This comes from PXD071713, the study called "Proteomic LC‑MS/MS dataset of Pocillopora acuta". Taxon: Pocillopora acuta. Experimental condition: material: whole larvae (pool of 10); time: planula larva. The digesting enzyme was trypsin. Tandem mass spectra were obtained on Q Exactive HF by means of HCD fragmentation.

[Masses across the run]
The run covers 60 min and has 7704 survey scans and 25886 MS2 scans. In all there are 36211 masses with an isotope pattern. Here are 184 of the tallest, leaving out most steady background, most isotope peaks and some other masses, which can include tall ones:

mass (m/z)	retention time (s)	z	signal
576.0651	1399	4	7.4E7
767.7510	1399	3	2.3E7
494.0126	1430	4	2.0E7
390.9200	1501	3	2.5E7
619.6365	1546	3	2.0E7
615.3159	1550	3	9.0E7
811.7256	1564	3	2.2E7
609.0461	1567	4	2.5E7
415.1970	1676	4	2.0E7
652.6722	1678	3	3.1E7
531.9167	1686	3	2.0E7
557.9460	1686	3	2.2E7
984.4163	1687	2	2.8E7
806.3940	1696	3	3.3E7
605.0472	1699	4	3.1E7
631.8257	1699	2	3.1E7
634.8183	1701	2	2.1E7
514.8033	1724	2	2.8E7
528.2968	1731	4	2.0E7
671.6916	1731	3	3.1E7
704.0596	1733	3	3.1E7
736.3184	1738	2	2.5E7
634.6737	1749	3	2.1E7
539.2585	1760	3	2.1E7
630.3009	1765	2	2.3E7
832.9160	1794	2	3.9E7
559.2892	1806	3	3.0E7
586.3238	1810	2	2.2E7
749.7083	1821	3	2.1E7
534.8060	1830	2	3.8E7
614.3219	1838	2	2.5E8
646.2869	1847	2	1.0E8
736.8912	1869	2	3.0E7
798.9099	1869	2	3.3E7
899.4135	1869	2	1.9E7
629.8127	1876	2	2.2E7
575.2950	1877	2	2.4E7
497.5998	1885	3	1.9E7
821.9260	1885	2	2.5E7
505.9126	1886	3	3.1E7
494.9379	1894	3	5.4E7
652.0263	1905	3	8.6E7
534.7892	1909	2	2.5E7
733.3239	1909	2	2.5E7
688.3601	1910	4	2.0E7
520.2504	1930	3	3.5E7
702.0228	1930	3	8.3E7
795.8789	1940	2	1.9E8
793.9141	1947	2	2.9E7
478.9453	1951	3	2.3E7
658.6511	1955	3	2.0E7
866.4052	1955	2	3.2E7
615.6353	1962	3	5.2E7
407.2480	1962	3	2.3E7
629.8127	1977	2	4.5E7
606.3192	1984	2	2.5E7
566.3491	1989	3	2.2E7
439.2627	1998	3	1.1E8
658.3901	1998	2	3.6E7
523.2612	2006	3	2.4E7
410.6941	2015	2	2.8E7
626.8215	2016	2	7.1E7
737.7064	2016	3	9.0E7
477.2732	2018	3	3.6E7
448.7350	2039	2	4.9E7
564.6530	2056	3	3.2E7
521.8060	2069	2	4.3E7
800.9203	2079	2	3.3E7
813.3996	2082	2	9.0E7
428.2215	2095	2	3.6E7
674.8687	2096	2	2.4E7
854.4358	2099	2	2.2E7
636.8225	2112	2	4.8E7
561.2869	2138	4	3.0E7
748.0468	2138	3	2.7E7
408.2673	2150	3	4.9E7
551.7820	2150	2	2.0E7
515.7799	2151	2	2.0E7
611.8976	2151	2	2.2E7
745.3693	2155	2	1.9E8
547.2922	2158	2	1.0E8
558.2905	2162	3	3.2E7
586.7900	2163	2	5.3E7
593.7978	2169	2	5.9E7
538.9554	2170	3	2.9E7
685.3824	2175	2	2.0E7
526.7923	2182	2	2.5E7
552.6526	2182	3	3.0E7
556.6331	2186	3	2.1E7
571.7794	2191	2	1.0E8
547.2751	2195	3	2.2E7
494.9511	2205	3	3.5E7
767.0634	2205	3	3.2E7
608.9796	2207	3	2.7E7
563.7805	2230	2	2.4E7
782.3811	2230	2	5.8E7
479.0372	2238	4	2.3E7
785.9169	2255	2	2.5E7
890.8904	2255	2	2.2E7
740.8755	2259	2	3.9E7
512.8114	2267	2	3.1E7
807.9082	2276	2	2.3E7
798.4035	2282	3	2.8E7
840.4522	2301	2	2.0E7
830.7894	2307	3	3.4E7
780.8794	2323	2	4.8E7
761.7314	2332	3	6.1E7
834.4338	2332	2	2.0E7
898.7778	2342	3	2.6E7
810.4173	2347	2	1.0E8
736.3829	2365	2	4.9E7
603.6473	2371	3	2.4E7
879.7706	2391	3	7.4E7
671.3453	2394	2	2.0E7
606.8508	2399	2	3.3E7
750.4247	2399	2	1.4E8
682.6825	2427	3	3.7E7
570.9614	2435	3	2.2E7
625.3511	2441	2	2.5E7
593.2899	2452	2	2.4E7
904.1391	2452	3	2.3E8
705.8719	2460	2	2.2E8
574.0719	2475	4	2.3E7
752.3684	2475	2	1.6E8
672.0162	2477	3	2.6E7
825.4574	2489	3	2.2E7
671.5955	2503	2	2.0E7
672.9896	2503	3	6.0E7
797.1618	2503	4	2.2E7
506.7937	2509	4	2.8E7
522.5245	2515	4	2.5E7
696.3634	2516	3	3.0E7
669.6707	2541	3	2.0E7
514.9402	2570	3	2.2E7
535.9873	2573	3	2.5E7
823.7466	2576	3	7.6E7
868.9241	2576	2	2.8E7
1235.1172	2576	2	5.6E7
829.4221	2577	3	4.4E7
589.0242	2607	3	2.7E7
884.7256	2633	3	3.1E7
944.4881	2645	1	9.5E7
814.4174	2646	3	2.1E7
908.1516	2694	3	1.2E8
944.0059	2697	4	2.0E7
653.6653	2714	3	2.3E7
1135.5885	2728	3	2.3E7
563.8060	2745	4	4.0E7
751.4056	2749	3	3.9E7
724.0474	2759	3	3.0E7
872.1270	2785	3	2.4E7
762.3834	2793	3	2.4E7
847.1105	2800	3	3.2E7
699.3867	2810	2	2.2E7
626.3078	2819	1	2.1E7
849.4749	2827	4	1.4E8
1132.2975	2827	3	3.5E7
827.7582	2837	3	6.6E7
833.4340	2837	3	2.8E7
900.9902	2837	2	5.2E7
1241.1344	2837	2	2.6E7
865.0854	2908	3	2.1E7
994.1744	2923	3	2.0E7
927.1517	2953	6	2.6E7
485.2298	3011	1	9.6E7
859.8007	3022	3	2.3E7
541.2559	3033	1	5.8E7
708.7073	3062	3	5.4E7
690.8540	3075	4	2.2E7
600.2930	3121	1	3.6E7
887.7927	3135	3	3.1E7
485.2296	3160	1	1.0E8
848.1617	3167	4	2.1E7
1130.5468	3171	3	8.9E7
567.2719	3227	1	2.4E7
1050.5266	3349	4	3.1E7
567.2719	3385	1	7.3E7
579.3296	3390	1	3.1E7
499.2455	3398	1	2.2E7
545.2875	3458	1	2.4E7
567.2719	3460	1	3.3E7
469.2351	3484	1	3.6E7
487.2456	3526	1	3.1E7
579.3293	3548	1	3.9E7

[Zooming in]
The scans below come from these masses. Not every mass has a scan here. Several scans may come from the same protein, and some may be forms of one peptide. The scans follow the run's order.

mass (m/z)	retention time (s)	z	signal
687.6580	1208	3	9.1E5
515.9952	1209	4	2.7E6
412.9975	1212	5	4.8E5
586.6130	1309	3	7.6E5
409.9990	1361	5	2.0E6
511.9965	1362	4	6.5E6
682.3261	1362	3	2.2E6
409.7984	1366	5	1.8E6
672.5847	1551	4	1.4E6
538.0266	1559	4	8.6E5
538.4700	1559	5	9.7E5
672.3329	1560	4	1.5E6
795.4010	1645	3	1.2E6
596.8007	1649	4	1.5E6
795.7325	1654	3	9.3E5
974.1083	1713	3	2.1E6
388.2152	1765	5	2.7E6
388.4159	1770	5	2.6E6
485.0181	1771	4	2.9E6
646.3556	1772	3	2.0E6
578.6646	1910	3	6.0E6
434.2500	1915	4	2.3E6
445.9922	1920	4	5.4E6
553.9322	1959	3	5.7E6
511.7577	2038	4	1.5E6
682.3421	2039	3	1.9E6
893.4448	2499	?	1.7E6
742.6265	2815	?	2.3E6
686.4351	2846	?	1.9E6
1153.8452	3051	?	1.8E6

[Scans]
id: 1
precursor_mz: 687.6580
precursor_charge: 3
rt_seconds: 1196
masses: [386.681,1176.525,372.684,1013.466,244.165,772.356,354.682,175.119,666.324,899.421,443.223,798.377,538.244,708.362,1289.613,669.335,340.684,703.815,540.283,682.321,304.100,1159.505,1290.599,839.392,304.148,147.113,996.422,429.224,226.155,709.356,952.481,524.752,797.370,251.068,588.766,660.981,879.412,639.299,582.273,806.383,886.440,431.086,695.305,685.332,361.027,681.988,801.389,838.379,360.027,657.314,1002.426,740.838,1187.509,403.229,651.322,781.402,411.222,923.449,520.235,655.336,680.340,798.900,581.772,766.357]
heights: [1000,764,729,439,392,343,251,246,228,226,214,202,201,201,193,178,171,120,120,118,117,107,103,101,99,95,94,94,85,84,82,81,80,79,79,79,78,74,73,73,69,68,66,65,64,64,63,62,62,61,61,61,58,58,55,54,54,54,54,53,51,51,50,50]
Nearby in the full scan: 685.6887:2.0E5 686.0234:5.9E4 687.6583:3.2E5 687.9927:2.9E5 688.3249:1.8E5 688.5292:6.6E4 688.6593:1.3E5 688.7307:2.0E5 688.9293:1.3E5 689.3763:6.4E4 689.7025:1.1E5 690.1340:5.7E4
Ion assignments: y(1) = 175.119; b(2) = 304.148; b(6)++ = 386.681; y(3) = 403.229; b(7)++ = 443.223; b(4)-H2O = 520.235; b(8)++ = 524.752; b(4) = 538.244; y(4) = 540.283; b(9)++ = 581.772; y(9)++ = 588.766; y(5)-H2O = 651.322; parent-CH4SO+++ = 666.324; y(5) = 669.335; parent-NH3+++ = 681.988; parent-NH3+++ 13C = 682.321; b(6) = 772.356; y(13)-NH3++ = 797.370; y(6) = 798.377; y(14)++ = 879.412; y(7) = 899.421; y(8)-NH3 = 996.422; y(8) = 1013.466; y(9)-NH3 = 1159.505; y(9) = 1176.525; y(10) = 1289.613
Interpretation: M(ox)RFSPHIYNTEEHIDR 99%
From: Aminotransferase class V domain-containing protein (pdam_00012627, A0A3M6UCN8, Pocillopora damicornis)

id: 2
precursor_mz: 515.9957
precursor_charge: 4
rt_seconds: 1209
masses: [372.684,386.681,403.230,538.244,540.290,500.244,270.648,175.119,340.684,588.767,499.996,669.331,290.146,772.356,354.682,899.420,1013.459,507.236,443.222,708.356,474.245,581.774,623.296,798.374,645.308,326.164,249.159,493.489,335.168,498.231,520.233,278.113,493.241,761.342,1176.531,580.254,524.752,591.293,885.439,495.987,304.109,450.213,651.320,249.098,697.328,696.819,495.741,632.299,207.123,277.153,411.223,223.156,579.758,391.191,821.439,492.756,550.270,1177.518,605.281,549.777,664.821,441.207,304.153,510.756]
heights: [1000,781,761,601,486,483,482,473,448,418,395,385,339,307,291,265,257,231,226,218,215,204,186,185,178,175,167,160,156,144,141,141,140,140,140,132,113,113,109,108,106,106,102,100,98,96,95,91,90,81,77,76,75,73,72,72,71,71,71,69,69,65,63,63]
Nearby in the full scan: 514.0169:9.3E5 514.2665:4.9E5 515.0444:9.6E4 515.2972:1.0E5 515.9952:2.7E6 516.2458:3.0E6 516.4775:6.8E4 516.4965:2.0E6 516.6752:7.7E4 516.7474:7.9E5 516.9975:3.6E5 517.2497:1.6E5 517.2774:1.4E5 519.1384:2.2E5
Same neutral mass as scan 1, at another charge and at about the same time. Shared peaks include scan 1's y(3), y(4), y(5), y(6), y(7), y(8), y(9) and y(9)++.
Ion assignments: y(1) = 175.119; internal IY-CO = 249.159; y(4)++ = 270.648; internal IY = 277.153; internal YN = 278.113; y(2) = 290.146; y(5)-H2O++ = 326.164; y(5)++ = 335.168; b(6)++ = 386.681; y(3) = 403.230; y(7)-H2O++ = 441.207; b(7)++ = 443.222; y(7)++ = 450.213; b(4)-CH4SO = 474.245; y(8)-H2O++ = 498.231; parent-CH4SO++++ = 499.996; parent-CH4SO++++ 13C = 500.244; y(8)++ = 507.236; b(4)-H2O = 520.233; b(8)++ = 524.752; b(4) = 538.244; y(4) = 540.290; y(9)-H2O++ = 579.758; y(9)-NH3++ = 580.254; b(9)++ = 581.774; y(9)++ = 588.767; b(10)-H2O++ = 623.296; b(10)++ = 632.299; y(10)++ = 645.308; y(5)-H2O = 651.320; y(5) = 669.331; b(11)++ = 696.819; b(6)-CH4SO = 708.356; b(12)++ = 761.342; b(6) = 772.356; y(6) = 798.374; b(7)-CH4SO = 821.439; b(7) = 885.439; y(7) = 899.420; y(8) = 1013.459; y(9) = 1176.531
Interpretation: M(ox)RFSPHIYNTEEHIDR 99%
From: Aminotransferase class V domain-containing protein (pdam_00012627, A0A3M6UCN8, Pocillopora damicornis)

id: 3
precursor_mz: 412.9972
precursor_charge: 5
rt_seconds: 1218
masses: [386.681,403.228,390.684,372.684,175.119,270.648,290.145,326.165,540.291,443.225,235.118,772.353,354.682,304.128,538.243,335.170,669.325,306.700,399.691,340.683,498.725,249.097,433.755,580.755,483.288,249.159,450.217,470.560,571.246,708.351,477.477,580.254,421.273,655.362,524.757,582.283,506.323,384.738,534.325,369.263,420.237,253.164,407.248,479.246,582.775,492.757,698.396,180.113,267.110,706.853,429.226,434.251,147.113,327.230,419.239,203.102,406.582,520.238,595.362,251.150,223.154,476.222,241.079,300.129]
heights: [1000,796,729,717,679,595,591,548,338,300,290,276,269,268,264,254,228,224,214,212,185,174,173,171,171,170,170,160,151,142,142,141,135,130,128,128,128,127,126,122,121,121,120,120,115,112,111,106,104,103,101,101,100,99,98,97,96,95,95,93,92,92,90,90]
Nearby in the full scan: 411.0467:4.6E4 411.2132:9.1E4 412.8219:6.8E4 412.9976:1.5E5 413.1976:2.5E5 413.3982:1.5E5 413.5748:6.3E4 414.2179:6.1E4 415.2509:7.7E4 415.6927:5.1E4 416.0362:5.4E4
The same neutral mass as scan 1, at another charge and at about the same time. The peaks in common include scan 1's b(6), b(6)++, b(7)++, b(8)++, y(1), y(3), y(4) and y(5).
Ion assignments: y(1) = 175.119; internal HI-CO = 223.154; internal PH = 235.118; internal EH-H2O = 249.097; internal HI = 251.150; internal EH = 267.110; y(4)++ = 270.648; y(2) = 290.145; y(5)-H2O++ = 326.165; y(5)++ = 335.170; b(6)++ = 386.681; y(6)-H2O++ = 390.684; y(6)++ = 399.691; y(3) = 403.228; b(7)++ = 443.225; y(7)++ = 450.217; y(11)+++ = 476.222; y(8)-NH3++ = 498.725; b(4)-H2O = 520.238; b(8)++ = 524.757; b(4) = 538.243; y(4) = 540.291; y(9)-NH3++ = 580.254; y(9)-NH3++ 13C = 580.755; y(5) = 669.325; b(6) = 772.353
Interpretation: M(ox)RFSPHIYNTEEHIDR 99%
From: Aminotransferase class V domain-containing protein (pdam_00012627, A0A3M6UCN8, Pocillopora damicornis)

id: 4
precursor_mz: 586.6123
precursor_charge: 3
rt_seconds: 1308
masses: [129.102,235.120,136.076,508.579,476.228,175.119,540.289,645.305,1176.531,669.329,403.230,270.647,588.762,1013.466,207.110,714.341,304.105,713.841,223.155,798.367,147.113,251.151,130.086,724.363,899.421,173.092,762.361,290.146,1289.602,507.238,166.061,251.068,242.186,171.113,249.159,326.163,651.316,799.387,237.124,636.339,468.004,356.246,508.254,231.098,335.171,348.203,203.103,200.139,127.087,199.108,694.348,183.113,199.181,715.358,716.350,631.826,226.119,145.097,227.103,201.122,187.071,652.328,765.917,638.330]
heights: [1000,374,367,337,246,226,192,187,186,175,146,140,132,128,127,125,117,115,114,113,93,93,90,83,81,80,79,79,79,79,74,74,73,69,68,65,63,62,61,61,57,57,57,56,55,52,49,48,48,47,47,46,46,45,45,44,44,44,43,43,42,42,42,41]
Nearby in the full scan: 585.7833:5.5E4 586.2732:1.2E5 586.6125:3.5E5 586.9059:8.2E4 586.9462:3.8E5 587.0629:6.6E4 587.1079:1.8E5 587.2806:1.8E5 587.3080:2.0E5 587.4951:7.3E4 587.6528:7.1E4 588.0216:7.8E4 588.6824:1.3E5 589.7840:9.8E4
Against scan 3, this peptide measures about 303.13 Da lighter. Shared peaks include that scan's y(1), y(2), y(3), y(4), y(4)++, y(5), y(5)++ and y(11)+++.
Ion assignments: imm(Y) = 136.076; y(1) = 175.119; a(2) = 207.110; y(4)++ = 270.647; y(2) = 290.146; y(5)-H2O++ = 326.163; y(5)++ = 335.171; internal PHI = 348.203; y(3) = 403.230; y(11)+++ = 476.228; y(8)++ = 507.238; y(12)+++ = 508.579; y(4) = 540.289; y(9)++ = 588.762; y(10)++ = 645.305; y(5)-H2O = 651.316; y(5) = 669.329; y(11)++ = 713.841; y(11)++ 13C = 714.341; y(12)++ = 762.361; y(6) = 798.367; y(7) = 899.421; y(8) = 1013.466; y(9) = 1176.531; y(10) = 1289.602
Interpretation: FSPHIYNTEEHIDR 99%
From: Aminotransferase class V domain-containing protein (pdam_00012627, A0A3M6UCN8, Pocillopora damicornis)

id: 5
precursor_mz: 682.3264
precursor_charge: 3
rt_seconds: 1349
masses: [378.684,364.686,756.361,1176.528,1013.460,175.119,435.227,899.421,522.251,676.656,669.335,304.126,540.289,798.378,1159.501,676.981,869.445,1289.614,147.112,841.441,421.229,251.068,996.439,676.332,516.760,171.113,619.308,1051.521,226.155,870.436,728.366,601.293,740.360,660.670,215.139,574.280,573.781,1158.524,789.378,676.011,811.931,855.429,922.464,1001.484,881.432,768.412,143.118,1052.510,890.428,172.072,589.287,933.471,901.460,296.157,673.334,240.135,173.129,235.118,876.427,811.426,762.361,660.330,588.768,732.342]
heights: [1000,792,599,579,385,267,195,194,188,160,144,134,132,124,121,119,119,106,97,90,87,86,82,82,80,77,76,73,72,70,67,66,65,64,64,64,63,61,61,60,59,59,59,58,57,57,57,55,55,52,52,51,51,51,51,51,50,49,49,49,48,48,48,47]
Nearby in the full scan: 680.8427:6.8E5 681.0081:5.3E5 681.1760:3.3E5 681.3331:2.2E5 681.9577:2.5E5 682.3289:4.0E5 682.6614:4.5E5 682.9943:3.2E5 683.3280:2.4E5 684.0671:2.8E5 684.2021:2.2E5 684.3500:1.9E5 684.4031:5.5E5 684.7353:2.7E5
Compared with scan 3, this peptide measures about 15.99 Da lighter. Shared peaks include scan 3's y(1), y(4) and y(5). Shifted by that mass, divided by the ion's charge: scan 3's b(4) to 522.251, b(6) to 756.361, b(6)++ to 378.684, b(7)++ to 435.227, b(8)++ to 516.760.
Ion assignments: y(1) = 175.119; internal PH = 235.118; b(6)++ = 378.684; b(7)++ = 435.227; b(8)++ = 516.760; b(4) = 522.251; y(4) = 540.289; b(9)++ = 573.781; b(9)++ 13C = 574.280; y(9)++ = 588.768; b(5)-H2O = 601.293; b(5) = 619.308; y(5) = 669.335; parent-NH3+++ = 676.656; a(6) = 728.366; b(6) = 756.361; y(12)++ = 762.361; y(6) = 798.378; b(7) = 869.445; y(7) = 899.421; y(8)-NH3 = 996.439; y(8) = 1013.460; y(9)-H2O = 1158.524; y(9)-NH3 = 1159.501; y(9) = 1176.528; y(10) = 1289.614
Interpretation: MRFSPHIYNTEEHIDR 98%
From: Aminotransferase class V domain-containing protein (pdam_00012627, A0A3M6UCN8, Pocillopora damicornis)

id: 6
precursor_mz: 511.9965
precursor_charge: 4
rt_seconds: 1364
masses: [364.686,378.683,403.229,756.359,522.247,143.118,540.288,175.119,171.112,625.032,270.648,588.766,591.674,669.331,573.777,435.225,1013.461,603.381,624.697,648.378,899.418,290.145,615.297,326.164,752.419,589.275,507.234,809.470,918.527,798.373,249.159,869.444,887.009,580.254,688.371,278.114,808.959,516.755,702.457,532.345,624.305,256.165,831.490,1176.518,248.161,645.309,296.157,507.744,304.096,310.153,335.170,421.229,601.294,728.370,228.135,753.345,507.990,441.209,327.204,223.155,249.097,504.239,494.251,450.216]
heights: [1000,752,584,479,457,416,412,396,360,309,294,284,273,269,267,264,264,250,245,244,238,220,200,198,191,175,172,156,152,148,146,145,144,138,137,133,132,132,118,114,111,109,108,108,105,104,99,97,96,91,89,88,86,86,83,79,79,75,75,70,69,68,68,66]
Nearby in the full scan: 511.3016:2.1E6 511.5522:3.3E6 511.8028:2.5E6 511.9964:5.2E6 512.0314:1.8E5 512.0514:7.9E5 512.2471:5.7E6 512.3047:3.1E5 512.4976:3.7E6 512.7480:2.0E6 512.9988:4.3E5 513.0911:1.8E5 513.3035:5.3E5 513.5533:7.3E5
Same neutral mass as scan 5, at another charge and at about the same time. The peaks in common include scan 5's y(1), y(4), y(5), y(6), y(7), y(8), y(9) and y(9)++.
Ion assignments: y(1) = 175.119; y(4)++ = 270.648; internal YN = 278.114; y(2) = 290.145; b(5)++ = 310.153; y(5)-H2O++ = 326.164; y(5)++ = 335.170; b(6)++ = 378.683; y(3) = 403.229; y(7)-H2O++ = 441.209; y(7)++ = 450.216; a(4) = 494.251; b(4)-H2O = 504.239; y(8)++ = 507.234; parent-NH3++++ = 507.744; parent-NH3++++ 13C = 507.990; b(8)++ = 516.755; b(4) = 522.247; y(4) = 540.288; b(9)++ = 573.777; y(9)-NH3++ = 580.254; y(9)++ = 588.766; b(5)-H2O = 601.294; b(10)-H2O++ = 615.297; b(10)++ = 624.305; y(10)++ = 645.309; y(5) = 669.331; a(6) = 728.370; b(12)++ = 753.345; b(6) = 756.359; y(6) = 798.373; b(7) = 869.444; y(7) = 899.418; y(8) = 1013.461; y(9) = 1176.518
Interpretation: MRFSPHIYNTEEHIDR 99%
From: Aminotransferase class V domain-containing protein (pdam_00012627, A0A3M6UCN8, Pocillopora damicornis)

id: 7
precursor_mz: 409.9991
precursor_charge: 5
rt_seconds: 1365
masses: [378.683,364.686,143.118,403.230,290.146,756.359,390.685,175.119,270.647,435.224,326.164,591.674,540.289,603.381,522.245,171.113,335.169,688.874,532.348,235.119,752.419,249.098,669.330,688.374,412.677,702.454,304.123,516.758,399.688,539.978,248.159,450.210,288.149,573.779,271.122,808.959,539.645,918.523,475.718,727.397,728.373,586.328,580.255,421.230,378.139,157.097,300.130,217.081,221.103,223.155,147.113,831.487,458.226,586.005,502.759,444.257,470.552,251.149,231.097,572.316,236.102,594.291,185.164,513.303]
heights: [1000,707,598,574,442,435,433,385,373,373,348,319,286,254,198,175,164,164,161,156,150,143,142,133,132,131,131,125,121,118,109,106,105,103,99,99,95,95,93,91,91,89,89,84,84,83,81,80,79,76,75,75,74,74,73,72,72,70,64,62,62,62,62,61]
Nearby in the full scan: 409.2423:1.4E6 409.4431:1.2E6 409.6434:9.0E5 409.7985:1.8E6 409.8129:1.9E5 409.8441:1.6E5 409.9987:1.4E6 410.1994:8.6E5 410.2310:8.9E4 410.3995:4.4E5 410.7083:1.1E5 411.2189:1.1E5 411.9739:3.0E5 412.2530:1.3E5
Ion assignments: y(1) = 175.119; internal HI-CO = 223.155; internal TE = 231.097; internal PH = 235.119; internal HI = 251.149; y(4)++ = 270.647; b(2)-NH3 = 271.122; b(2) = 288.149; y(2) = 290.146; y(5)-H2O++ = 326.164; y(5)++ = 335.169; b(6)++ = 378.683; y(6)-H2O++ = 390.685; y(6)++ = 399.688; y(3) = 403.230; y(7)++ = 450.210; b(8)++ = 516.758; b(4) = 522.245; y(4) = 540.289; b(9)++ = 573.779; y(9)-NH3++ = 580.255; y(5) = 669.330; b(6) = 756.359
Interpretation: MRFSPHIYNTEEHIDR at M+1 99%
From: Aminotransferase class V domain-containing protein (pdam_00012627, A0A3M6UCN8, Pocillopora damicornis)

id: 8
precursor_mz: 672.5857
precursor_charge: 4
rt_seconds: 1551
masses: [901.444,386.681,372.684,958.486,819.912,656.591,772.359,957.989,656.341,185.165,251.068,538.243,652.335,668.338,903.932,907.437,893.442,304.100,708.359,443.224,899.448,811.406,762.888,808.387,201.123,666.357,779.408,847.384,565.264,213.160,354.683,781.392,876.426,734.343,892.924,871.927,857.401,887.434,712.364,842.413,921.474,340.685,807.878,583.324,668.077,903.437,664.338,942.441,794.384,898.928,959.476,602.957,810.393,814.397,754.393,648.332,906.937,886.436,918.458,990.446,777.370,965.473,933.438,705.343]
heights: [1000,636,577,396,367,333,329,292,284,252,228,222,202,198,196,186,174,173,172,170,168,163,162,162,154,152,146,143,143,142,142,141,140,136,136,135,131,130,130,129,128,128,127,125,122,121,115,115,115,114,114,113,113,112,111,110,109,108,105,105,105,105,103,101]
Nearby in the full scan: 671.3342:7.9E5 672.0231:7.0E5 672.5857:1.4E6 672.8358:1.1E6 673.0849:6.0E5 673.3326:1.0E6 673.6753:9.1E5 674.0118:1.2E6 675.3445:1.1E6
Ion assignments: b(6)++ = 386.681; b(7)++ = 443.224; b(4) = 538.243; y(10)++ = 583.324; parent-NH3++++ = 668.077; b(17)+++ = 705.343; b(6)-CH4SO = 708.359; y(12)++ = 712.364; y(13)++ = 762.888; b(6) = 772.359; y(14)-NH3++ = 811.406; y(14)++ = 819.912; y(15)-NH3++ = 892.924; y(15)++ = 901.444; y(16)++ = 957.989; y(16)++ 13C = 958.486
Interpretation: M(ox)RFSPHIYNTEEHIDRAVEAVR at M+1 90%
From: Aminotransferase class V domain-containing protein (pdam_00012627, A0A3M6UCN8, Pocillopora damicornis)

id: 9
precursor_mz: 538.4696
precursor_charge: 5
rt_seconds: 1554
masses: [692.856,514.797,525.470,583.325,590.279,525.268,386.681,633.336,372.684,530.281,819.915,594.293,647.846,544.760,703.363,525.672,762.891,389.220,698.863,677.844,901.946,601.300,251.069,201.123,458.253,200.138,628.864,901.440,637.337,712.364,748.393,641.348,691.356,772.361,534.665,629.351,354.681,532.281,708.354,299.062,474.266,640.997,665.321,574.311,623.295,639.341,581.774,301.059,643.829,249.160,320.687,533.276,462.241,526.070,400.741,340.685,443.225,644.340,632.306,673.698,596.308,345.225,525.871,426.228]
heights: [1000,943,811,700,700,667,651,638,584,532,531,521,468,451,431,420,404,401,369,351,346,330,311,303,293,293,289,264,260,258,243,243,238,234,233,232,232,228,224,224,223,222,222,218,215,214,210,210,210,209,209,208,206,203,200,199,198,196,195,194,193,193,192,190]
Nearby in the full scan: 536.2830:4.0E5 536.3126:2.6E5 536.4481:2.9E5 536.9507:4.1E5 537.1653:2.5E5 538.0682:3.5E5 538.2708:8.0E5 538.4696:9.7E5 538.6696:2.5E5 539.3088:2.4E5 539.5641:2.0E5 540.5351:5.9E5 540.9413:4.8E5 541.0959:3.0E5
Ion assignments: y(3) = 345.225; b(6)++ = 386.681; y(10)+++ = 389.220; y(7)++ = 400.741; b(7)++ = 443.225; y(8)++ = 458.253; y(4) = 474.266; y(9)++ = 514.797; parent-CH4SO^5 = 525.268; parent-CH4SO^5 13C = 525.470; parent-CH4SO^5 13C2 = 525.672; parent-CH4SO^5 13C3 = 525.871; parent-NH3^5 = 534.665; b(9)++ = 581.774; y(10)++ = 583.325; y(15)+++ = 601.300; b(10)-H2O++ = 623.295; b(10)++ = 632.306; y(11)-NH3++ = 639.341; y(11)++ = 647.846; y(12)-H2O++ = 703.363; b(6)-CH4SO = 708.354; y(12)++ = 712.364; y(13)++ = 762.891; b(6) = 772.361; y(14)++ = 819.915; y(15)++ = 901.440; y(15)++ 13C = 901.946
Interpretation: M(ox)RFSPHIYNTEEHIDRAVEAVR at M+2 95%
From: Aminotransferase class V domain-containing protein (pdam_00012627, A0A3M6UCN8, Pocillopora damicornis)

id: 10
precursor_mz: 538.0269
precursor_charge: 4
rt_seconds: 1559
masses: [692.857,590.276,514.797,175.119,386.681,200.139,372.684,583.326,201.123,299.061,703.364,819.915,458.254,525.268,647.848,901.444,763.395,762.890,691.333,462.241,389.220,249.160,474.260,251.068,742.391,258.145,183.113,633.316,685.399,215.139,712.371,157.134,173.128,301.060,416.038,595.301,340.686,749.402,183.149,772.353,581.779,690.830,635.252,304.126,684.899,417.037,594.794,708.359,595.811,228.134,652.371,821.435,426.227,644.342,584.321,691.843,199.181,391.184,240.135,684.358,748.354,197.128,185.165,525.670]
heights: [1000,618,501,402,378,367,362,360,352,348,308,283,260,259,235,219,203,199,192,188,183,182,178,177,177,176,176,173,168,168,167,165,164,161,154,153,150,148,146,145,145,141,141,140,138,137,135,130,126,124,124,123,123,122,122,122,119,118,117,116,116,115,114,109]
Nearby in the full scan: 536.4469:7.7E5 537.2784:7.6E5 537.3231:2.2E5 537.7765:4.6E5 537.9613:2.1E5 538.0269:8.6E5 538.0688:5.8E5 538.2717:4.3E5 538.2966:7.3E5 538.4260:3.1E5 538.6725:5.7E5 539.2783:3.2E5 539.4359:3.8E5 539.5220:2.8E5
Ion assignments: y(1) = 175.119; y(10)+++ = 389.220; y(8)++ = 458.254; y(9)++ = 514.797; y(10)++ = 583.326; y(11)++ = 647.848; y(12)-H2O++ = 703.364; y(12)++ = 712.371; y(13)++ = 762.890; y(13)++ 13C = 763.395; y(14)++ = 819.915; y(15)++ = 901.444
Interpretation: PHIYNTEEHIDRAVEAVR 99%
From: Aminotransferase class V domain-containing protein (pdam_00012627, A0A3M6UCN8, Pocillopora damicornis)

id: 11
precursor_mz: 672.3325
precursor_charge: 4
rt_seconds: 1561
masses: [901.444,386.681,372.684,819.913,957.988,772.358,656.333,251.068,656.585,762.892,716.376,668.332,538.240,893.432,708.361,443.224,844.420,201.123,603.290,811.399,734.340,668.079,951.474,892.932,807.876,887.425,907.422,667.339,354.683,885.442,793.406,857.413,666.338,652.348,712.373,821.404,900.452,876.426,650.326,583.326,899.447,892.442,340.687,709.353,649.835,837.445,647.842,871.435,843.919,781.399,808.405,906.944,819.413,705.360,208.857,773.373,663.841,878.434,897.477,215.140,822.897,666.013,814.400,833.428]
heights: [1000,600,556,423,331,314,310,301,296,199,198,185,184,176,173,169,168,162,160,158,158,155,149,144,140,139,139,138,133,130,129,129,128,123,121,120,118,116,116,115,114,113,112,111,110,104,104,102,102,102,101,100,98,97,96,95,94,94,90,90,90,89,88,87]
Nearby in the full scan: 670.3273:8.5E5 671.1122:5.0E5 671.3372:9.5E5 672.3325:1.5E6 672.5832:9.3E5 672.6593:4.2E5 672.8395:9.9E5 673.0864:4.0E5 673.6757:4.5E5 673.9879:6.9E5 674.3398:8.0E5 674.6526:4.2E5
Compared with scan 2, the neutral mass is about 625.35 Da heavier. The peaks in common include scan 2's b(4), b(6), b(6)++, b(7) and b(7)++. Moved by the same mass, divided by the ion's charge: scan 2's y(4)++ to 583.326 (y(10)++ here), y(5)++ to 647.842 (y(11)++ here), y(7)++ to 762.892 (y(13)++ here), y(8)++ to 819.913 (y(14)++ here), y(9)++ to 901.444 (y(15)++ here).
Ion assignments: b(6)++ = 386.681; b(7)++ = 443.224; b(4) = 538.240; y(10)++ = 583.326; y(11)++ = 647.842; parent-CH4SO++++ = 656.333; parent-CH4SO++++ 13C = 656.585; parent-NH3++++ = 668.079; parent-NH3++++ 13C = 668.332; b(6)-CH4SO = 708.361; y(12)++ = 712.373; y(13)++ = 762.892; b(6) = 772.358; y(14)-NH3++ = 811.399; y(14)++ = 819.913; b(7) = 885.442; y(15)-H2O++ = 892.442; y(15)-NH3++ = 892.932; y(15)-NH3++ 13C = 893.432; y(15)++ = 901.444; y(16)++ = 957.988
Interpretation: M(ox)RFSPHIYNTEEHIDRAVEAVR 90%
From: Aminotransferase class V domain-containing protein (pdam_00012627, A0A3M6UCN8, Pocillopora damicornis)

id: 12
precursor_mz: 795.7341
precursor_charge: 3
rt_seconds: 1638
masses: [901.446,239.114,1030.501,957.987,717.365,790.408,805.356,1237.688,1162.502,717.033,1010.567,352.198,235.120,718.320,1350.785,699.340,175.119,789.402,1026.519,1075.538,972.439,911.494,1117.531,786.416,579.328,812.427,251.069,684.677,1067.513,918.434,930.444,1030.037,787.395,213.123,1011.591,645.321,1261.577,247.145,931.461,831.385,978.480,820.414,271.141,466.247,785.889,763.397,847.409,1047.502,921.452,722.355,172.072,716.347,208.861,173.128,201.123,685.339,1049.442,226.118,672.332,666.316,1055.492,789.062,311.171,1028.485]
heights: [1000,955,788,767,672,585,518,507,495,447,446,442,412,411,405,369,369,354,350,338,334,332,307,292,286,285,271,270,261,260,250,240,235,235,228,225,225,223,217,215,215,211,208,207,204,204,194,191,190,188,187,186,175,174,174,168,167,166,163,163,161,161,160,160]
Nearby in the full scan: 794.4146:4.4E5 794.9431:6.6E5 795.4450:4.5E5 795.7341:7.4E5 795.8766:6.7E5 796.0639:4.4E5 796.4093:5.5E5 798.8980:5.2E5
Ion assignments: y(1) = 175.119; y(17)+++ = 684.677; y(18)+++ = 717.033; y(18)+++ 13C = 717.365; parent-H2O+++ = 789.062; parent-H2O+++ 13C = 789.402; y(15)++ = 901.446; y(16)++ = 957.987; y(9)-H2O = 1010.567; y(17)++ = 1026.519; b(18)++ = 1055.492
Interpretation: FSPHIYNTEEHIDRAVEAVR at M+2 90%
From: Aminotransferase class V domain-containing protein (pdam_00012627, A0A3M6UCN8, Pocillopora damicornis)

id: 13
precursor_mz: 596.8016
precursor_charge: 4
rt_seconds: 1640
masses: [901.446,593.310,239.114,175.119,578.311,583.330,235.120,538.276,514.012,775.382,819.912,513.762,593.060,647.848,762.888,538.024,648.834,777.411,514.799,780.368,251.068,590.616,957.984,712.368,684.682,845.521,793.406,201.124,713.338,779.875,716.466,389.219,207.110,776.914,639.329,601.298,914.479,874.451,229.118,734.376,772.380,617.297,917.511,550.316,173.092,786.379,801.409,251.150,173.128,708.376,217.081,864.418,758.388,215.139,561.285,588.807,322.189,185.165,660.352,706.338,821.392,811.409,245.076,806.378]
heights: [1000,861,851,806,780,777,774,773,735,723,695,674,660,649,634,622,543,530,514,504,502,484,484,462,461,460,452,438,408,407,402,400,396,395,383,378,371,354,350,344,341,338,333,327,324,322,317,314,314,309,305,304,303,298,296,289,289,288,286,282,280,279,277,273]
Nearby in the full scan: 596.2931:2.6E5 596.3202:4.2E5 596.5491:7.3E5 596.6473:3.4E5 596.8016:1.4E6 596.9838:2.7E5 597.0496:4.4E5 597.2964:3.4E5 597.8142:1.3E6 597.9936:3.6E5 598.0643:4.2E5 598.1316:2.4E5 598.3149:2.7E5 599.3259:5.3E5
Ion assignments: y(1) = 175.119; a(2) = 207.110; y(10)+++ = 389.219; y(17)++++ = 513.762; y(17)++++ 13C = 514.012; y(9)++ = 514.799; y(18)++++ = 538.024; y(18)++++ 13C = 538.276; y(10)++ = 583.330; y(15)+++ = 601.298; y(11)-NH3++ = 639.329; y(11)++ = 647.848; y(17)+++ = 684.682; y(12)++ = 712.368; y(13)++ = 762.888; y(14)-NH3++ = 811.409; y(14)++ = 819.912; y(15)++ = 901.446; y(16)++ = 957.984
Interpretation: FSPHIYNTEEHIDRAVEAVR at M+1 99%
From: Aminotransferase class V domain-containing protein (pdam_00012627, A0A3M6UCN8, Pocillopora damicornis)

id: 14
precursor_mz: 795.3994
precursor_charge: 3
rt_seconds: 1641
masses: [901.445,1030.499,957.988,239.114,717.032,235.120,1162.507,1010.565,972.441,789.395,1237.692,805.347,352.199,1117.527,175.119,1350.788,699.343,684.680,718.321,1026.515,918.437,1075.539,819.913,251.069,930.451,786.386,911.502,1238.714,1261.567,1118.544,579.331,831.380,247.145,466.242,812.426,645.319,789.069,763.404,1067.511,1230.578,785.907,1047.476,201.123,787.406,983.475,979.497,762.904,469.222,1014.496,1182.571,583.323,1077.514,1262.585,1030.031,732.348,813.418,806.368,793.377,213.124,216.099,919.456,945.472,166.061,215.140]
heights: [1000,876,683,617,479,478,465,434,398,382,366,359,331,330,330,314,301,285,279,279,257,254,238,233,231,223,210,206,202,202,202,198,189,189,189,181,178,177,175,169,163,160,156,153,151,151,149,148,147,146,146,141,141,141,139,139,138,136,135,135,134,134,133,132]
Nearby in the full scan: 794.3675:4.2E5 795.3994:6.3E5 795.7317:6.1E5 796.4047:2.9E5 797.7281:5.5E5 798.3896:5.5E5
Ion assignments: y(1) = 175.119; b(4) = 469.222; y(10)++ = 583.323; y(17)+++ = 684.680; y(18)+++ = 717.032; parent-H2O+++ = 789.069; parent-NH3+++ = 789.395; y(14)++ = 819.913; y(15)++ = 901.445; y(16)++ = 957.988; y(9)-H2O = 1010.565; y(17)++ = 1026.515
Interpretation: FSPHIYNTEEHIDRAVEAVR at M+1 90%
From: Aminotransferase class V domain-containing protein (pdam_00012627, A0A3M6UCN8, Pocillopora damicornis)

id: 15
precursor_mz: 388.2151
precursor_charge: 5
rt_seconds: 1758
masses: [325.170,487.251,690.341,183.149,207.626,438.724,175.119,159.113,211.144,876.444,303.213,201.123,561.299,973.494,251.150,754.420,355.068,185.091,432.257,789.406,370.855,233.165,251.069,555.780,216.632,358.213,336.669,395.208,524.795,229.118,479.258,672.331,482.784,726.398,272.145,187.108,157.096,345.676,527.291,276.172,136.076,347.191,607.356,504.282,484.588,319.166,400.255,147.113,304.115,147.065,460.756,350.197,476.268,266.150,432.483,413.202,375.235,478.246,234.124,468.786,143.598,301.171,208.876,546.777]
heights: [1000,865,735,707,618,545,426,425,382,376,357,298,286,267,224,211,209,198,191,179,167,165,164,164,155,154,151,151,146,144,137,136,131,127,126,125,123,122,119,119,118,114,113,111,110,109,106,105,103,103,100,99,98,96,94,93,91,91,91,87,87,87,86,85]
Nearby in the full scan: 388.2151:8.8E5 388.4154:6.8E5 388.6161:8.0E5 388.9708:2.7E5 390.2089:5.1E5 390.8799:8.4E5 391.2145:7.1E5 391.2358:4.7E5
Ion assignments: y(2)-NH3++ = 143.598; internal PS-CO = 157.096; internal SV-CO = 159.113; y(1) = 175.119; a(2) = 183.149; internal PS = 185.091; internal SV = 187.108; internal DL-CO = 201.123; y(3)-H2O++ = 207.626; b(2) = 211.144; y(3)++ = 216.632; internal DL = 229.118; internal LH = 251.150; y(4)-H2O++ = 272.145; internal FK = 276.172; b(5)++ = 301.171; y(2) = 303.213; y(8)+++ = 325.170; y(5)-H2O++ = 336.669; y(5)++ = 345.676; b(3) = 358.213; y(9)+++ = 370.855; y(6)++ = 395.208; internal PSVE = 413.202; y(3) = 432.257; y(7)++ = 438.724; y(8)-H2O++ = 478.246; internal DLLH = 479.258; b(8)++ = 482.784; y(12)+++ = 484.588; y(8)++ = 487.251; internal LFKD = 504.282; y(13)+++ = 527.291; y(9)-H2O++ = 546.777; y(9)++ = 555.780; y(4) = 561.299; y(5)-H2O = 672.331; y(5) = 690.341; y(6) = 789.406; y(7) = 876.444; y(8) = 973.494
Interpretation: PLFKDLLHPSVEEEKR 99%
From: 40S ribosomal protein S27 (pdam_00016756, A0A3M6TBX6, Pocillopora damicornis)

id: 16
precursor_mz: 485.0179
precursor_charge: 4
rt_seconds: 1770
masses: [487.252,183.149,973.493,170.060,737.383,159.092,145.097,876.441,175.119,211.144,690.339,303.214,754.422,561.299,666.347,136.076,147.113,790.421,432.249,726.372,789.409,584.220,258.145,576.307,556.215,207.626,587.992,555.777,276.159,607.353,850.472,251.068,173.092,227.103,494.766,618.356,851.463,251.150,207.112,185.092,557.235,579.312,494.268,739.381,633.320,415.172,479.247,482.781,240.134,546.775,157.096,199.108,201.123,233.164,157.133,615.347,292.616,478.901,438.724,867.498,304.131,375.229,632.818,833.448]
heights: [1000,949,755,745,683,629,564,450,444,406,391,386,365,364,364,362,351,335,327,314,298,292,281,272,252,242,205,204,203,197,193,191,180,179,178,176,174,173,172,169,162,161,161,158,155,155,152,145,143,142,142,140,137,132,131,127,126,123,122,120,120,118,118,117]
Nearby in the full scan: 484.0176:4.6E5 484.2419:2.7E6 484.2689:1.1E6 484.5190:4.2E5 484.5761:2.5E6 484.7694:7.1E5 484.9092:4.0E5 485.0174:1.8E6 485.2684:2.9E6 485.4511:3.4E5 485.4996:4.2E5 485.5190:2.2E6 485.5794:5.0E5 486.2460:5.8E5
Same neutral mass as scan 15, in a different charge state and at about the same time. The peaks in common include that scan's y(4), y(5), y(6), y(7), y(7)++, y(8), y(8)++ and y(9)++.
Ion assignments: internal PS-CO = 157.096; y(1) = 175.119; a(2) = 183.149; internal PS = 185.092; y(3)-H2O++ = 207.626; b(2) = 211.144; internal EK-H2O = 240.134; internal LH = 251.150; internal EK = 258.145; y(2) = 303.214; y(3) = 432.249; y(7)++ = 438.724; b(8)++ = 482.781; y(8)++ = 487.252; y(9)-H2O++ = 546.775; y(9)++ = 555.777; y(4) = 561.299; y(14)+++ = 576.307; b(11)-H2O++ = 615.347; y(5) = 690.339; y(12)++ = 726.372; y(6) = 789.409; y(13)++ = 790.421; y(7) = 876.441; y(8) = 973.493
Interpretation: PLFKDLLHPSVEEEKR 99%
From: 40S ribosomal protein S27 (pdam_00016756, A0A3M6TBX6, Pocillopora damicornis)

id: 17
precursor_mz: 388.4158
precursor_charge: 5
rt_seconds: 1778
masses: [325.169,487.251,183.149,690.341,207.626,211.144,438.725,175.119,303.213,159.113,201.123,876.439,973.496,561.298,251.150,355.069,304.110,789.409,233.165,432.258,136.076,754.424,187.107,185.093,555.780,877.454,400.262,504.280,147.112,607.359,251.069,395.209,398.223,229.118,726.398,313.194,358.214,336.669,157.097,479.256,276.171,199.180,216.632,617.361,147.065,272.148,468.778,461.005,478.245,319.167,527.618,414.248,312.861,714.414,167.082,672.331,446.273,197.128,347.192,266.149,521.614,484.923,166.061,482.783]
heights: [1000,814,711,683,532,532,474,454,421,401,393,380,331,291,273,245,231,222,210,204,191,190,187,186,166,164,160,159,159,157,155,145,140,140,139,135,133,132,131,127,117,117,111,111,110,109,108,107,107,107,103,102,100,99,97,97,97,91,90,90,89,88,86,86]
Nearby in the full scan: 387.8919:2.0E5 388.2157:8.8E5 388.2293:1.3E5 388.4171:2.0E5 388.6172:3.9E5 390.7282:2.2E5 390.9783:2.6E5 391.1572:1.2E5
Ion assignments: internal PS-CO = 157.097; internal SV-CO = 159.113; internal PS-H2O = 167.082; y(1) = 175.119; a(2) = 183.149; internal PS = 185.093; internal SV = 187.107; internal DL-CO = 201.123; y(3)-H2O++ = 207.626; b(2) = 211.144; y(3)++ = 216.632; internal DL = 229.118; internal LH = 251.150; y(4)-H2O++ = 272.148; internal FK = 276.171; y(2) = 303.213; y(8)+++ = 325.169; y(5)-H2O++ = 336.669; b(3) = 358.214; y(6)++ = 395.209; y(3)-H2O = 414.248; y(3) = 432.258; y(7)++ = 438.725; y(8)-H2O++ = 478.245; b(8)++ = 482.783; y(8)++ = 487.251; internal LFKD = 504.280; y(9)++ = 555.780; y(4) = 561.298; y(5)-H2O = 672.331; y(5) = 690.341; b(6) = 714.414; y(6) = 789.409; y(7) = 876.439; y(8) = 973.496
Interpretation: PLFKDLLHPSVEEEKR at M+1 99%
From: 40S ribosomal protein S27 (pdam_00016756, A0A3M6TBX6, Pocillopora damicornis)

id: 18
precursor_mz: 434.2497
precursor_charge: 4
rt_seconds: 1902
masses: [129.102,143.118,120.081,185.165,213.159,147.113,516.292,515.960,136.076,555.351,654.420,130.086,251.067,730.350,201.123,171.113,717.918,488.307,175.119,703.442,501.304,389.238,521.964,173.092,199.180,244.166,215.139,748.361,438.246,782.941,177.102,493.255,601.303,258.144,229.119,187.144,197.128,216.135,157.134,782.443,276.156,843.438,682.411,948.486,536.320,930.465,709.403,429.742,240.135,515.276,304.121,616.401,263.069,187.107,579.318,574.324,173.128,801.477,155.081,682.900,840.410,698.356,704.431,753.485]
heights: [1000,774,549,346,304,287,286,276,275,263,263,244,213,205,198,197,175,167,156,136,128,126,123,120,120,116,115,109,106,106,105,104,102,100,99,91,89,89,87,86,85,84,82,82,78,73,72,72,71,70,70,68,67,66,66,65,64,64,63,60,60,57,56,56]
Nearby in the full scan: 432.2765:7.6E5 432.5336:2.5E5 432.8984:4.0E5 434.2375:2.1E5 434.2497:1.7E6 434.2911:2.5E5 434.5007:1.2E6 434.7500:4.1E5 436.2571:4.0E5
Ion assignments: y(1)-H2O = 129.102; y(1)-NH3 = 130.086; imm(Y) = 136.076; a(2) = 143.118; y(1) = 147.113; b(2) = 171.113; y(2)-H2O = 258.144; y(2) = 276.156; y(3) = 389.238; parent-H2O++++ = 429.742; y(4) = 488.307; y(13)+++ = 521.964; y(5) = 616.401; y(11)++ = 682.411; y(6) = 703.442; y(12)-NH3++ = 709.403; y(12)++ = 717.918; y(13)++ = 782.443; y(13)++ 13C = 782.941
Interpretation: AVEAVRYELSKVLEK 99%
From: Aminotransferase class V domain-containing protein (pdam_00012627, A0A3M6UCN8, Pocillopora damicornis)

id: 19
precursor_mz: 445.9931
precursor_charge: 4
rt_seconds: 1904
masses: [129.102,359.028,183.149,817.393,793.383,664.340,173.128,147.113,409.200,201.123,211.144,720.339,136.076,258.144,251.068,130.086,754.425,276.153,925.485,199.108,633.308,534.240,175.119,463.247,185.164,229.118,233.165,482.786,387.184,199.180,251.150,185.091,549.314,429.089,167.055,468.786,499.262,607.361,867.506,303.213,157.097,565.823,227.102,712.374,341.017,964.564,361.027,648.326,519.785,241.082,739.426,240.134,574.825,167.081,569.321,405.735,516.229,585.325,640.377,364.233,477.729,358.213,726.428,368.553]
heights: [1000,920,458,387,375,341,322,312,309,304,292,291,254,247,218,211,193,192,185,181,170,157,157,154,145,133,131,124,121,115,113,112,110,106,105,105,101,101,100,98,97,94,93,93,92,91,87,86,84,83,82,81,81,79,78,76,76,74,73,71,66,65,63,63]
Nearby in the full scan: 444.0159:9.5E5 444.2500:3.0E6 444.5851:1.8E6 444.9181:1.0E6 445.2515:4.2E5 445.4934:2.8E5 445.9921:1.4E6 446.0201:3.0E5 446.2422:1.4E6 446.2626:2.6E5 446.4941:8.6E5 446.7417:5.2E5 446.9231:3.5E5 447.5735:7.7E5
Against scan 15, this peptide measures about 156.10 Da lighter. The peaks in common include scan 15's b(2), b(3) and b(8)++. Moved by the same mass: that scan's y(2) to 147.113 (y(1) here), y(3) to 276.153 (y(2) here), y(5) to 534.240 (y(4) here), y(6) to 633.308 (y(5) here), y(7) to 720.339 (y(6) here).
Ion assignments: y(1)-H2O = 129.102; y(1)-NH3 = 130.086; y(1) = 147.113; a(2) = 183.149; b(2) = 211.144; y(2)-H2O = 258.144; y(2) = 276.153; b(3) = 358.213; internal LLH = 364.233; y(3)-H2O = 387.184; y(7)++ = 409.200; y(8)++ = 477.729; b(8)++ = 482.786; y(4)-H2O = 516.229; y(4) = 534.240; b(10)-H2O++ = 565.823; b(10)++ = 574.825; y(5) = 633.308; y(11)++ = 648.326; y(12)++ = 712.374; y(6) = 720.339; y(7) = 817.393; b(8) = 964.564
Interpretation: PLFKDLLHPSVEEEK 99%
From: 40S ribosomal protein S27 (pdam_00016756, A0A3M6TBX6, Pocillopora damicornis)

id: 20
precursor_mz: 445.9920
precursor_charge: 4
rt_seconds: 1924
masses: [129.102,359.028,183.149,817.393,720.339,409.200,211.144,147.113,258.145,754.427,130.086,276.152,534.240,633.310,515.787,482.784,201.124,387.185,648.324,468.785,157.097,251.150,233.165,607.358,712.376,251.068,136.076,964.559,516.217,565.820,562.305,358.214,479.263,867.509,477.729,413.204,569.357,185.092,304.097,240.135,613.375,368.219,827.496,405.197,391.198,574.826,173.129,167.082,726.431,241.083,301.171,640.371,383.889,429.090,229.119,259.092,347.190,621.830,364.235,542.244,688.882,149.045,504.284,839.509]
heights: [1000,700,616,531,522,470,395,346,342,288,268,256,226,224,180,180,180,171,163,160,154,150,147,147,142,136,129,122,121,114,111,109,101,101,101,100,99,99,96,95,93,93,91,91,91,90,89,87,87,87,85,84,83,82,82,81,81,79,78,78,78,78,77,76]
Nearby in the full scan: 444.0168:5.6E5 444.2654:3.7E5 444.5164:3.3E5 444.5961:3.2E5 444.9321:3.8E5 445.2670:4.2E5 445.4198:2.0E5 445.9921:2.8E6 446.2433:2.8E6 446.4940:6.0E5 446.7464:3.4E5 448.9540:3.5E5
Same precursor as scan 19 and at about the same time. Recurring here: scan 19's y(4), y(5), y(6), y(7), y(7)++, y(8)++, y(11)++ and y(12)++.
Ion assignments: y(1)-H2O = 129.102; y(1)-NH3 = 130.086; y(1) = 147.113; internal PS-CO = 157.097; internal PS-H2O = 167.082; a(2) = 183.149; internal PS = 185.092; internal DL-CO = 201.124; b(2) = 211.144; internal DL = 229.119; internal EE-H2O = 241.083; internal LH = 251.150; y(2)-H2O = 258.145; internal EE = 259.092; y(2) = 276.152; b(5)++ = 301.171; b(3) = 358.214; internal LLH = 364.235; y(3)-H2O = 387.185; internal FKD = 391.198; y(3) = 405.197; y(7)++ = 409.200; internal PSVE = 413.204; y(8)++ = 477.729; internal DLLH = 479.263; b(8)++ = 482.784; internal LFKD = 504.284; y(4) = 534.240; internal PSVEE = 542.244; b(10)-H2O++ = 565.820; b(10)++ = 574.826; y(5) = 633.310; y(11)++ = 648.324; b(12)++ = 688.882; y(12)++ = 712.376; y(6) = 720.339; y(7) = 817.393; b(7) = 827.496; b(8) = 964.559
Interpretation: PLFKDLLHPSVEEEK 99%
From: 40S ribosomal protein S27 (pdam_00016756, A0A3M6TBX6, Pocillopora damicornis)

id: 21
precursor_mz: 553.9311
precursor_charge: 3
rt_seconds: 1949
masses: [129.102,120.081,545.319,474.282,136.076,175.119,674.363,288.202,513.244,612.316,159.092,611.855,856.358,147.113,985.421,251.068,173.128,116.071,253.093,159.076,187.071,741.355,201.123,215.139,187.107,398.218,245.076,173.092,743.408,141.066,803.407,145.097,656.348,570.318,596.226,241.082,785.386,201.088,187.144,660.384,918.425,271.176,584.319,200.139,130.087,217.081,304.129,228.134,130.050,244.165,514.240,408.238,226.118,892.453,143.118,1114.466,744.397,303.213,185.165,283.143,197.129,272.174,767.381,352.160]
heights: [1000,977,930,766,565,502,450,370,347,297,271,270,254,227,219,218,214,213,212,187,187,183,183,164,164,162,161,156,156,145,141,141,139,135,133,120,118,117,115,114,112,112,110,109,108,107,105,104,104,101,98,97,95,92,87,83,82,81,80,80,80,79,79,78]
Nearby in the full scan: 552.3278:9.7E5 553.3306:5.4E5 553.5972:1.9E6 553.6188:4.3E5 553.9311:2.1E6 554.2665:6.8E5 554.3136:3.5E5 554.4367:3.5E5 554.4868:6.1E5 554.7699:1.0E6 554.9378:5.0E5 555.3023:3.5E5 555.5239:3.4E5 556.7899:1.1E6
Ion assignments: nothing assigned
Interpretation: not identified
Seems to contain ions of: FLHDVEDEEAWIR (3+), giving y(1) = 175.119; y(2) = 288.202; b(3) = 398.218; y(3) = 474.282; b(4) = 513.244; y(4) = 545.319; b(5) = 612.316; y(5) = 674.363; b(6) = 741.355; y(6) = 803.407; b(8) = 985.421; b(9) = 1114.466

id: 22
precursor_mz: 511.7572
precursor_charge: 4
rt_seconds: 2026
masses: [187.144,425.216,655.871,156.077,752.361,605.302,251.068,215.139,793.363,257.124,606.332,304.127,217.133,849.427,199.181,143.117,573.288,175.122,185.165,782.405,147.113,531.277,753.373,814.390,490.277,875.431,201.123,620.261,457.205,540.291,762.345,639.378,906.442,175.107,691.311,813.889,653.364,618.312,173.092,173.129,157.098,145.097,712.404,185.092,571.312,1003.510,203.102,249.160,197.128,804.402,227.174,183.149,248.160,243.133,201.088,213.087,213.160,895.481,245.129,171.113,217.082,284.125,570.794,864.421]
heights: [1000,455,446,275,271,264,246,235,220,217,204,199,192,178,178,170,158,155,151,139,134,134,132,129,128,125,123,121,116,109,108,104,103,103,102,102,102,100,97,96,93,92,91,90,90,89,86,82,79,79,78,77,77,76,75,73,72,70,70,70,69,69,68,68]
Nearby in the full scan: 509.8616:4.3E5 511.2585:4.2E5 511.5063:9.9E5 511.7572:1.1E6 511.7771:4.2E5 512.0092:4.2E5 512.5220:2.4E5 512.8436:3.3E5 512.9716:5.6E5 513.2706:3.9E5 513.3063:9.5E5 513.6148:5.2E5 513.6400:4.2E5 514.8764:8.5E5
Ion assignments: y(1) = 156.077; a(2) = 187.144; b(2)-H2O = 197.128; b(2) = 215.139; y(2) = 257.124; y(4) = 457.205; y(10)++ = 570.794; y(5) = 620.261; y(6) = 691.311; y(7) = 762.345; y(14)++ = 813.889; y(14)++ 13C = 814.390; y(15)++ = 864.421; y(8) = 875.431; y(16)-NH3++ = 906.442; y(9) = 1003.510
Interpretation: TLTTDEELHKLAAYAETH at M+1 99%
From: Hcy-binding domain-containing protein (pdam_00015007, A0A3M6T5T1, Pocillopora damicornis)

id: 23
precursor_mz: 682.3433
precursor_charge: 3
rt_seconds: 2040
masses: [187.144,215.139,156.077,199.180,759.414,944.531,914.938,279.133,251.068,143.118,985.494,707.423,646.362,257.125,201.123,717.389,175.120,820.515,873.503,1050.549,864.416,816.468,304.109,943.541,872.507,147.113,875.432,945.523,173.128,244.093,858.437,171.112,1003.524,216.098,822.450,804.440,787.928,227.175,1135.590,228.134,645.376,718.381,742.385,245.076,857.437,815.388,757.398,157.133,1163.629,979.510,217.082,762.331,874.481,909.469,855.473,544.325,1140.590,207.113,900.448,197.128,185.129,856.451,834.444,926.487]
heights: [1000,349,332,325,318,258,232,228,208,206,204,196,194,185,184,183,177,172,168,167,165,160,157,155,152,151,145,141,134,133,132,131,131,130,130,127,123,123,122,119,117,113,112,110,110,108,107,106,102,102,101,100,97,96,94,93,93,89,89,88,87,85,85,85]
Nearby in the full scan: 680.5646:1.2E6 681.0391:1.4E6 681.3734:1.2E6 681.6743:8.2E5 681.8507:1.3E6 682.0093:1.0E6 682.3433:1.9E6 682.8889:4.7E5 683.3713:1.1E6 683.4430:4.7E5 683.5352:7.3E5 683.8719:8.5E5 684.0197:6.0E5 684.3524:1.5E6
Ion assignments: y(1) = 156.077; a(2) = 187.144; b(2)-H2O = 197.128; b(2) = 215.139; y(2) = 257.125; y(15)++ = 864.416; y(8) = 875.432; y(16)++ = 914.938; y(9) = 1003.524; y(10) = 1140.590
Interpretation: TLTTDEELHKLAAYAETH at M+2 90%
From: Hcy-binding domain-containing protein (pdam_00015007, A0A3M6T5T1, Pocillopora damicornis)

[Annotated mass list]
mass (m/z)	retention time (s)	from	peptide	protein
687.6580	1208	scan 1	M(ox)RFSPHIYNTEEHIDR	Aminotransferase class V domain-containing protein (A0A3M6UCN8)
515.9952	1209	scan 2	M(ox)RFSPHIYNTEEHIDR	Aminotransferase class V domain-containing protein (A0A3M6UCN8)
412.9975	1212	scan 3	M(ox)RFSPHIYNTEEHIDR	Aminotransferase class V domain-containing protein (A0A3M6UCN8)
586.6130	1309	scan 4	FSPHIYNTEEHIDR	Aminotransferase class V domain-containing protein (A0A3M6UCN8)
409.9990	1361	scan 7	MRFSPHIYNTEEHIDR at M+1	Aminotransferase class V domain-containing protein (A0A3M6UCN8)
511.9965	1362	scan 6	MRFSPHIYNTEEHIDR	Aminotransferase class V domain-containing protein (A0A3M6UCN8)
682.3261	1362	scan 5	MRFSPHIYNTEEHIDR	Aminotransferase class V domain-containing protein (A0A3M6UCN8)
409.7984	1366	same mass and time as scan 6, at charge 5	MRFSPHIYNTEEHIDR	Aminotransferase class V domain-containing protein (A0A3M6UCN8)
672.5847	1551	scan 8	M(ox)RFSPHIYNTEEHIDRAVEAVR at M+1	Aminotransferase class V domain-containing protein (A0A3M6UCN8)
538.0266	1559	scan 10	PHIYNTEEHIDRAVEAVR	Aminotransferase class V domain-containing protein (A0A3M6UCN8)
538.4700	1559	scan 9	M(ox)RFSPHIYNTEEHIDRAVEAVR at M+2	Aminotransferase class V domain-containing protein (A0A3M6UCN8)
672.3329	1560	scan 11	M(ox)RFSPHIYNTEEHIDRAVEAVR	Aminotransferase class V domain-containing protein (A0A3M6UCN8)
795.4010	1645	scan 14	FSPHIYNTEEHIDRAVEAVR at M+1	Aminotransferase class V domain-containing protein (A0A3M6UCN8)
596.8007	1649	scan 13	FSPHIYNTEEHIDRAVEAVR at M+1	Aminotransferase class V domain-containing protein (A0A3M6UCN8)
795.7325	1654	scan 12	FSPHIYNTEEHIDRAVEAVR at M+2	Aminotransferase class V domain-containing protein (A0A3M6UCN8)
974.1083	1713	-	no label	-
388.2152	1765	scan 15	PLFKDLLHPSVEEEKR	40S ribosomal protein S27 (A0A3M6TBX6)
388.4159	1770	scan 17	PLFKDLLHPSVEEEKR at M+1	40S ribosomal protein S27 (A0A3M6TBX6)
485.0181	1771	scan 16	PLFKDLLHPSVEEEKR	40S ribosomal protein S27 (A0A3M6TBX6)
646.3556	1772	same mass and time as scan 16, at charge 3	PLFKDLLHPSVEEEKR	40S ribosomal protein S27 (A0A3M6TBX6)
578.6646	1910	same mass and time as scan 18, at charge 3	AVEAVRYELSKVLEK	Aminotransferase class V domain-containing protein (A0A3M6UCN8)
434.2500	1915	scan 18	AVEAVRYELSKVLEK	Aminotransferase class V domain-containing protein (A0A3M6UCN8)
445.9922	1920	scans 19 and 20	PLFKDLLHPSVEEEK	40S ribosomal protein S27 (A0A3M6TBX6)
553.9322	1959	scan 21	no label	-
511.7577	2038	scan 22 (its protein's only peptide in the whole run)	TLTTDEELHKLAAYAETH at M+1	Hcy-binding domain-containing protein (A0A3M6T5T1) (rests on one peptide)
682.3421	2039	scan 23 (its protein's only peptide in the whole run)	TLTTDEELHKLAAYAETH at M+2	Hcy-binding domain-containing protein (A0A3M6T5T1) (rests on one peptide)
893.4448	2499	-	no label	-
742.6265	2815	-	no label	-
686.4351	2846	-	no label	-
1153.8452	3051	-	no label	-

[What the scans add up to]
- Scans 1, 2, 3, 4, 5, 6, 7, 8, 9, 10, 11, 12, 13, 14 and 18: 6 peptides of Aminotransferase class V domain-containing protein (pdam_00012627, A0A3M6UCN8, Pocillopora damicornis). These scans cover residues 307-337 of its 337 residues.
- Scans 15, 16, 17, 19 and 20: 2 peptides of 40S ribosomal protein S27 (pdam_00016756, A0A3M6TBX6, Pocillopora damicornis). These scans cover residues 2-17 of its 84 residues.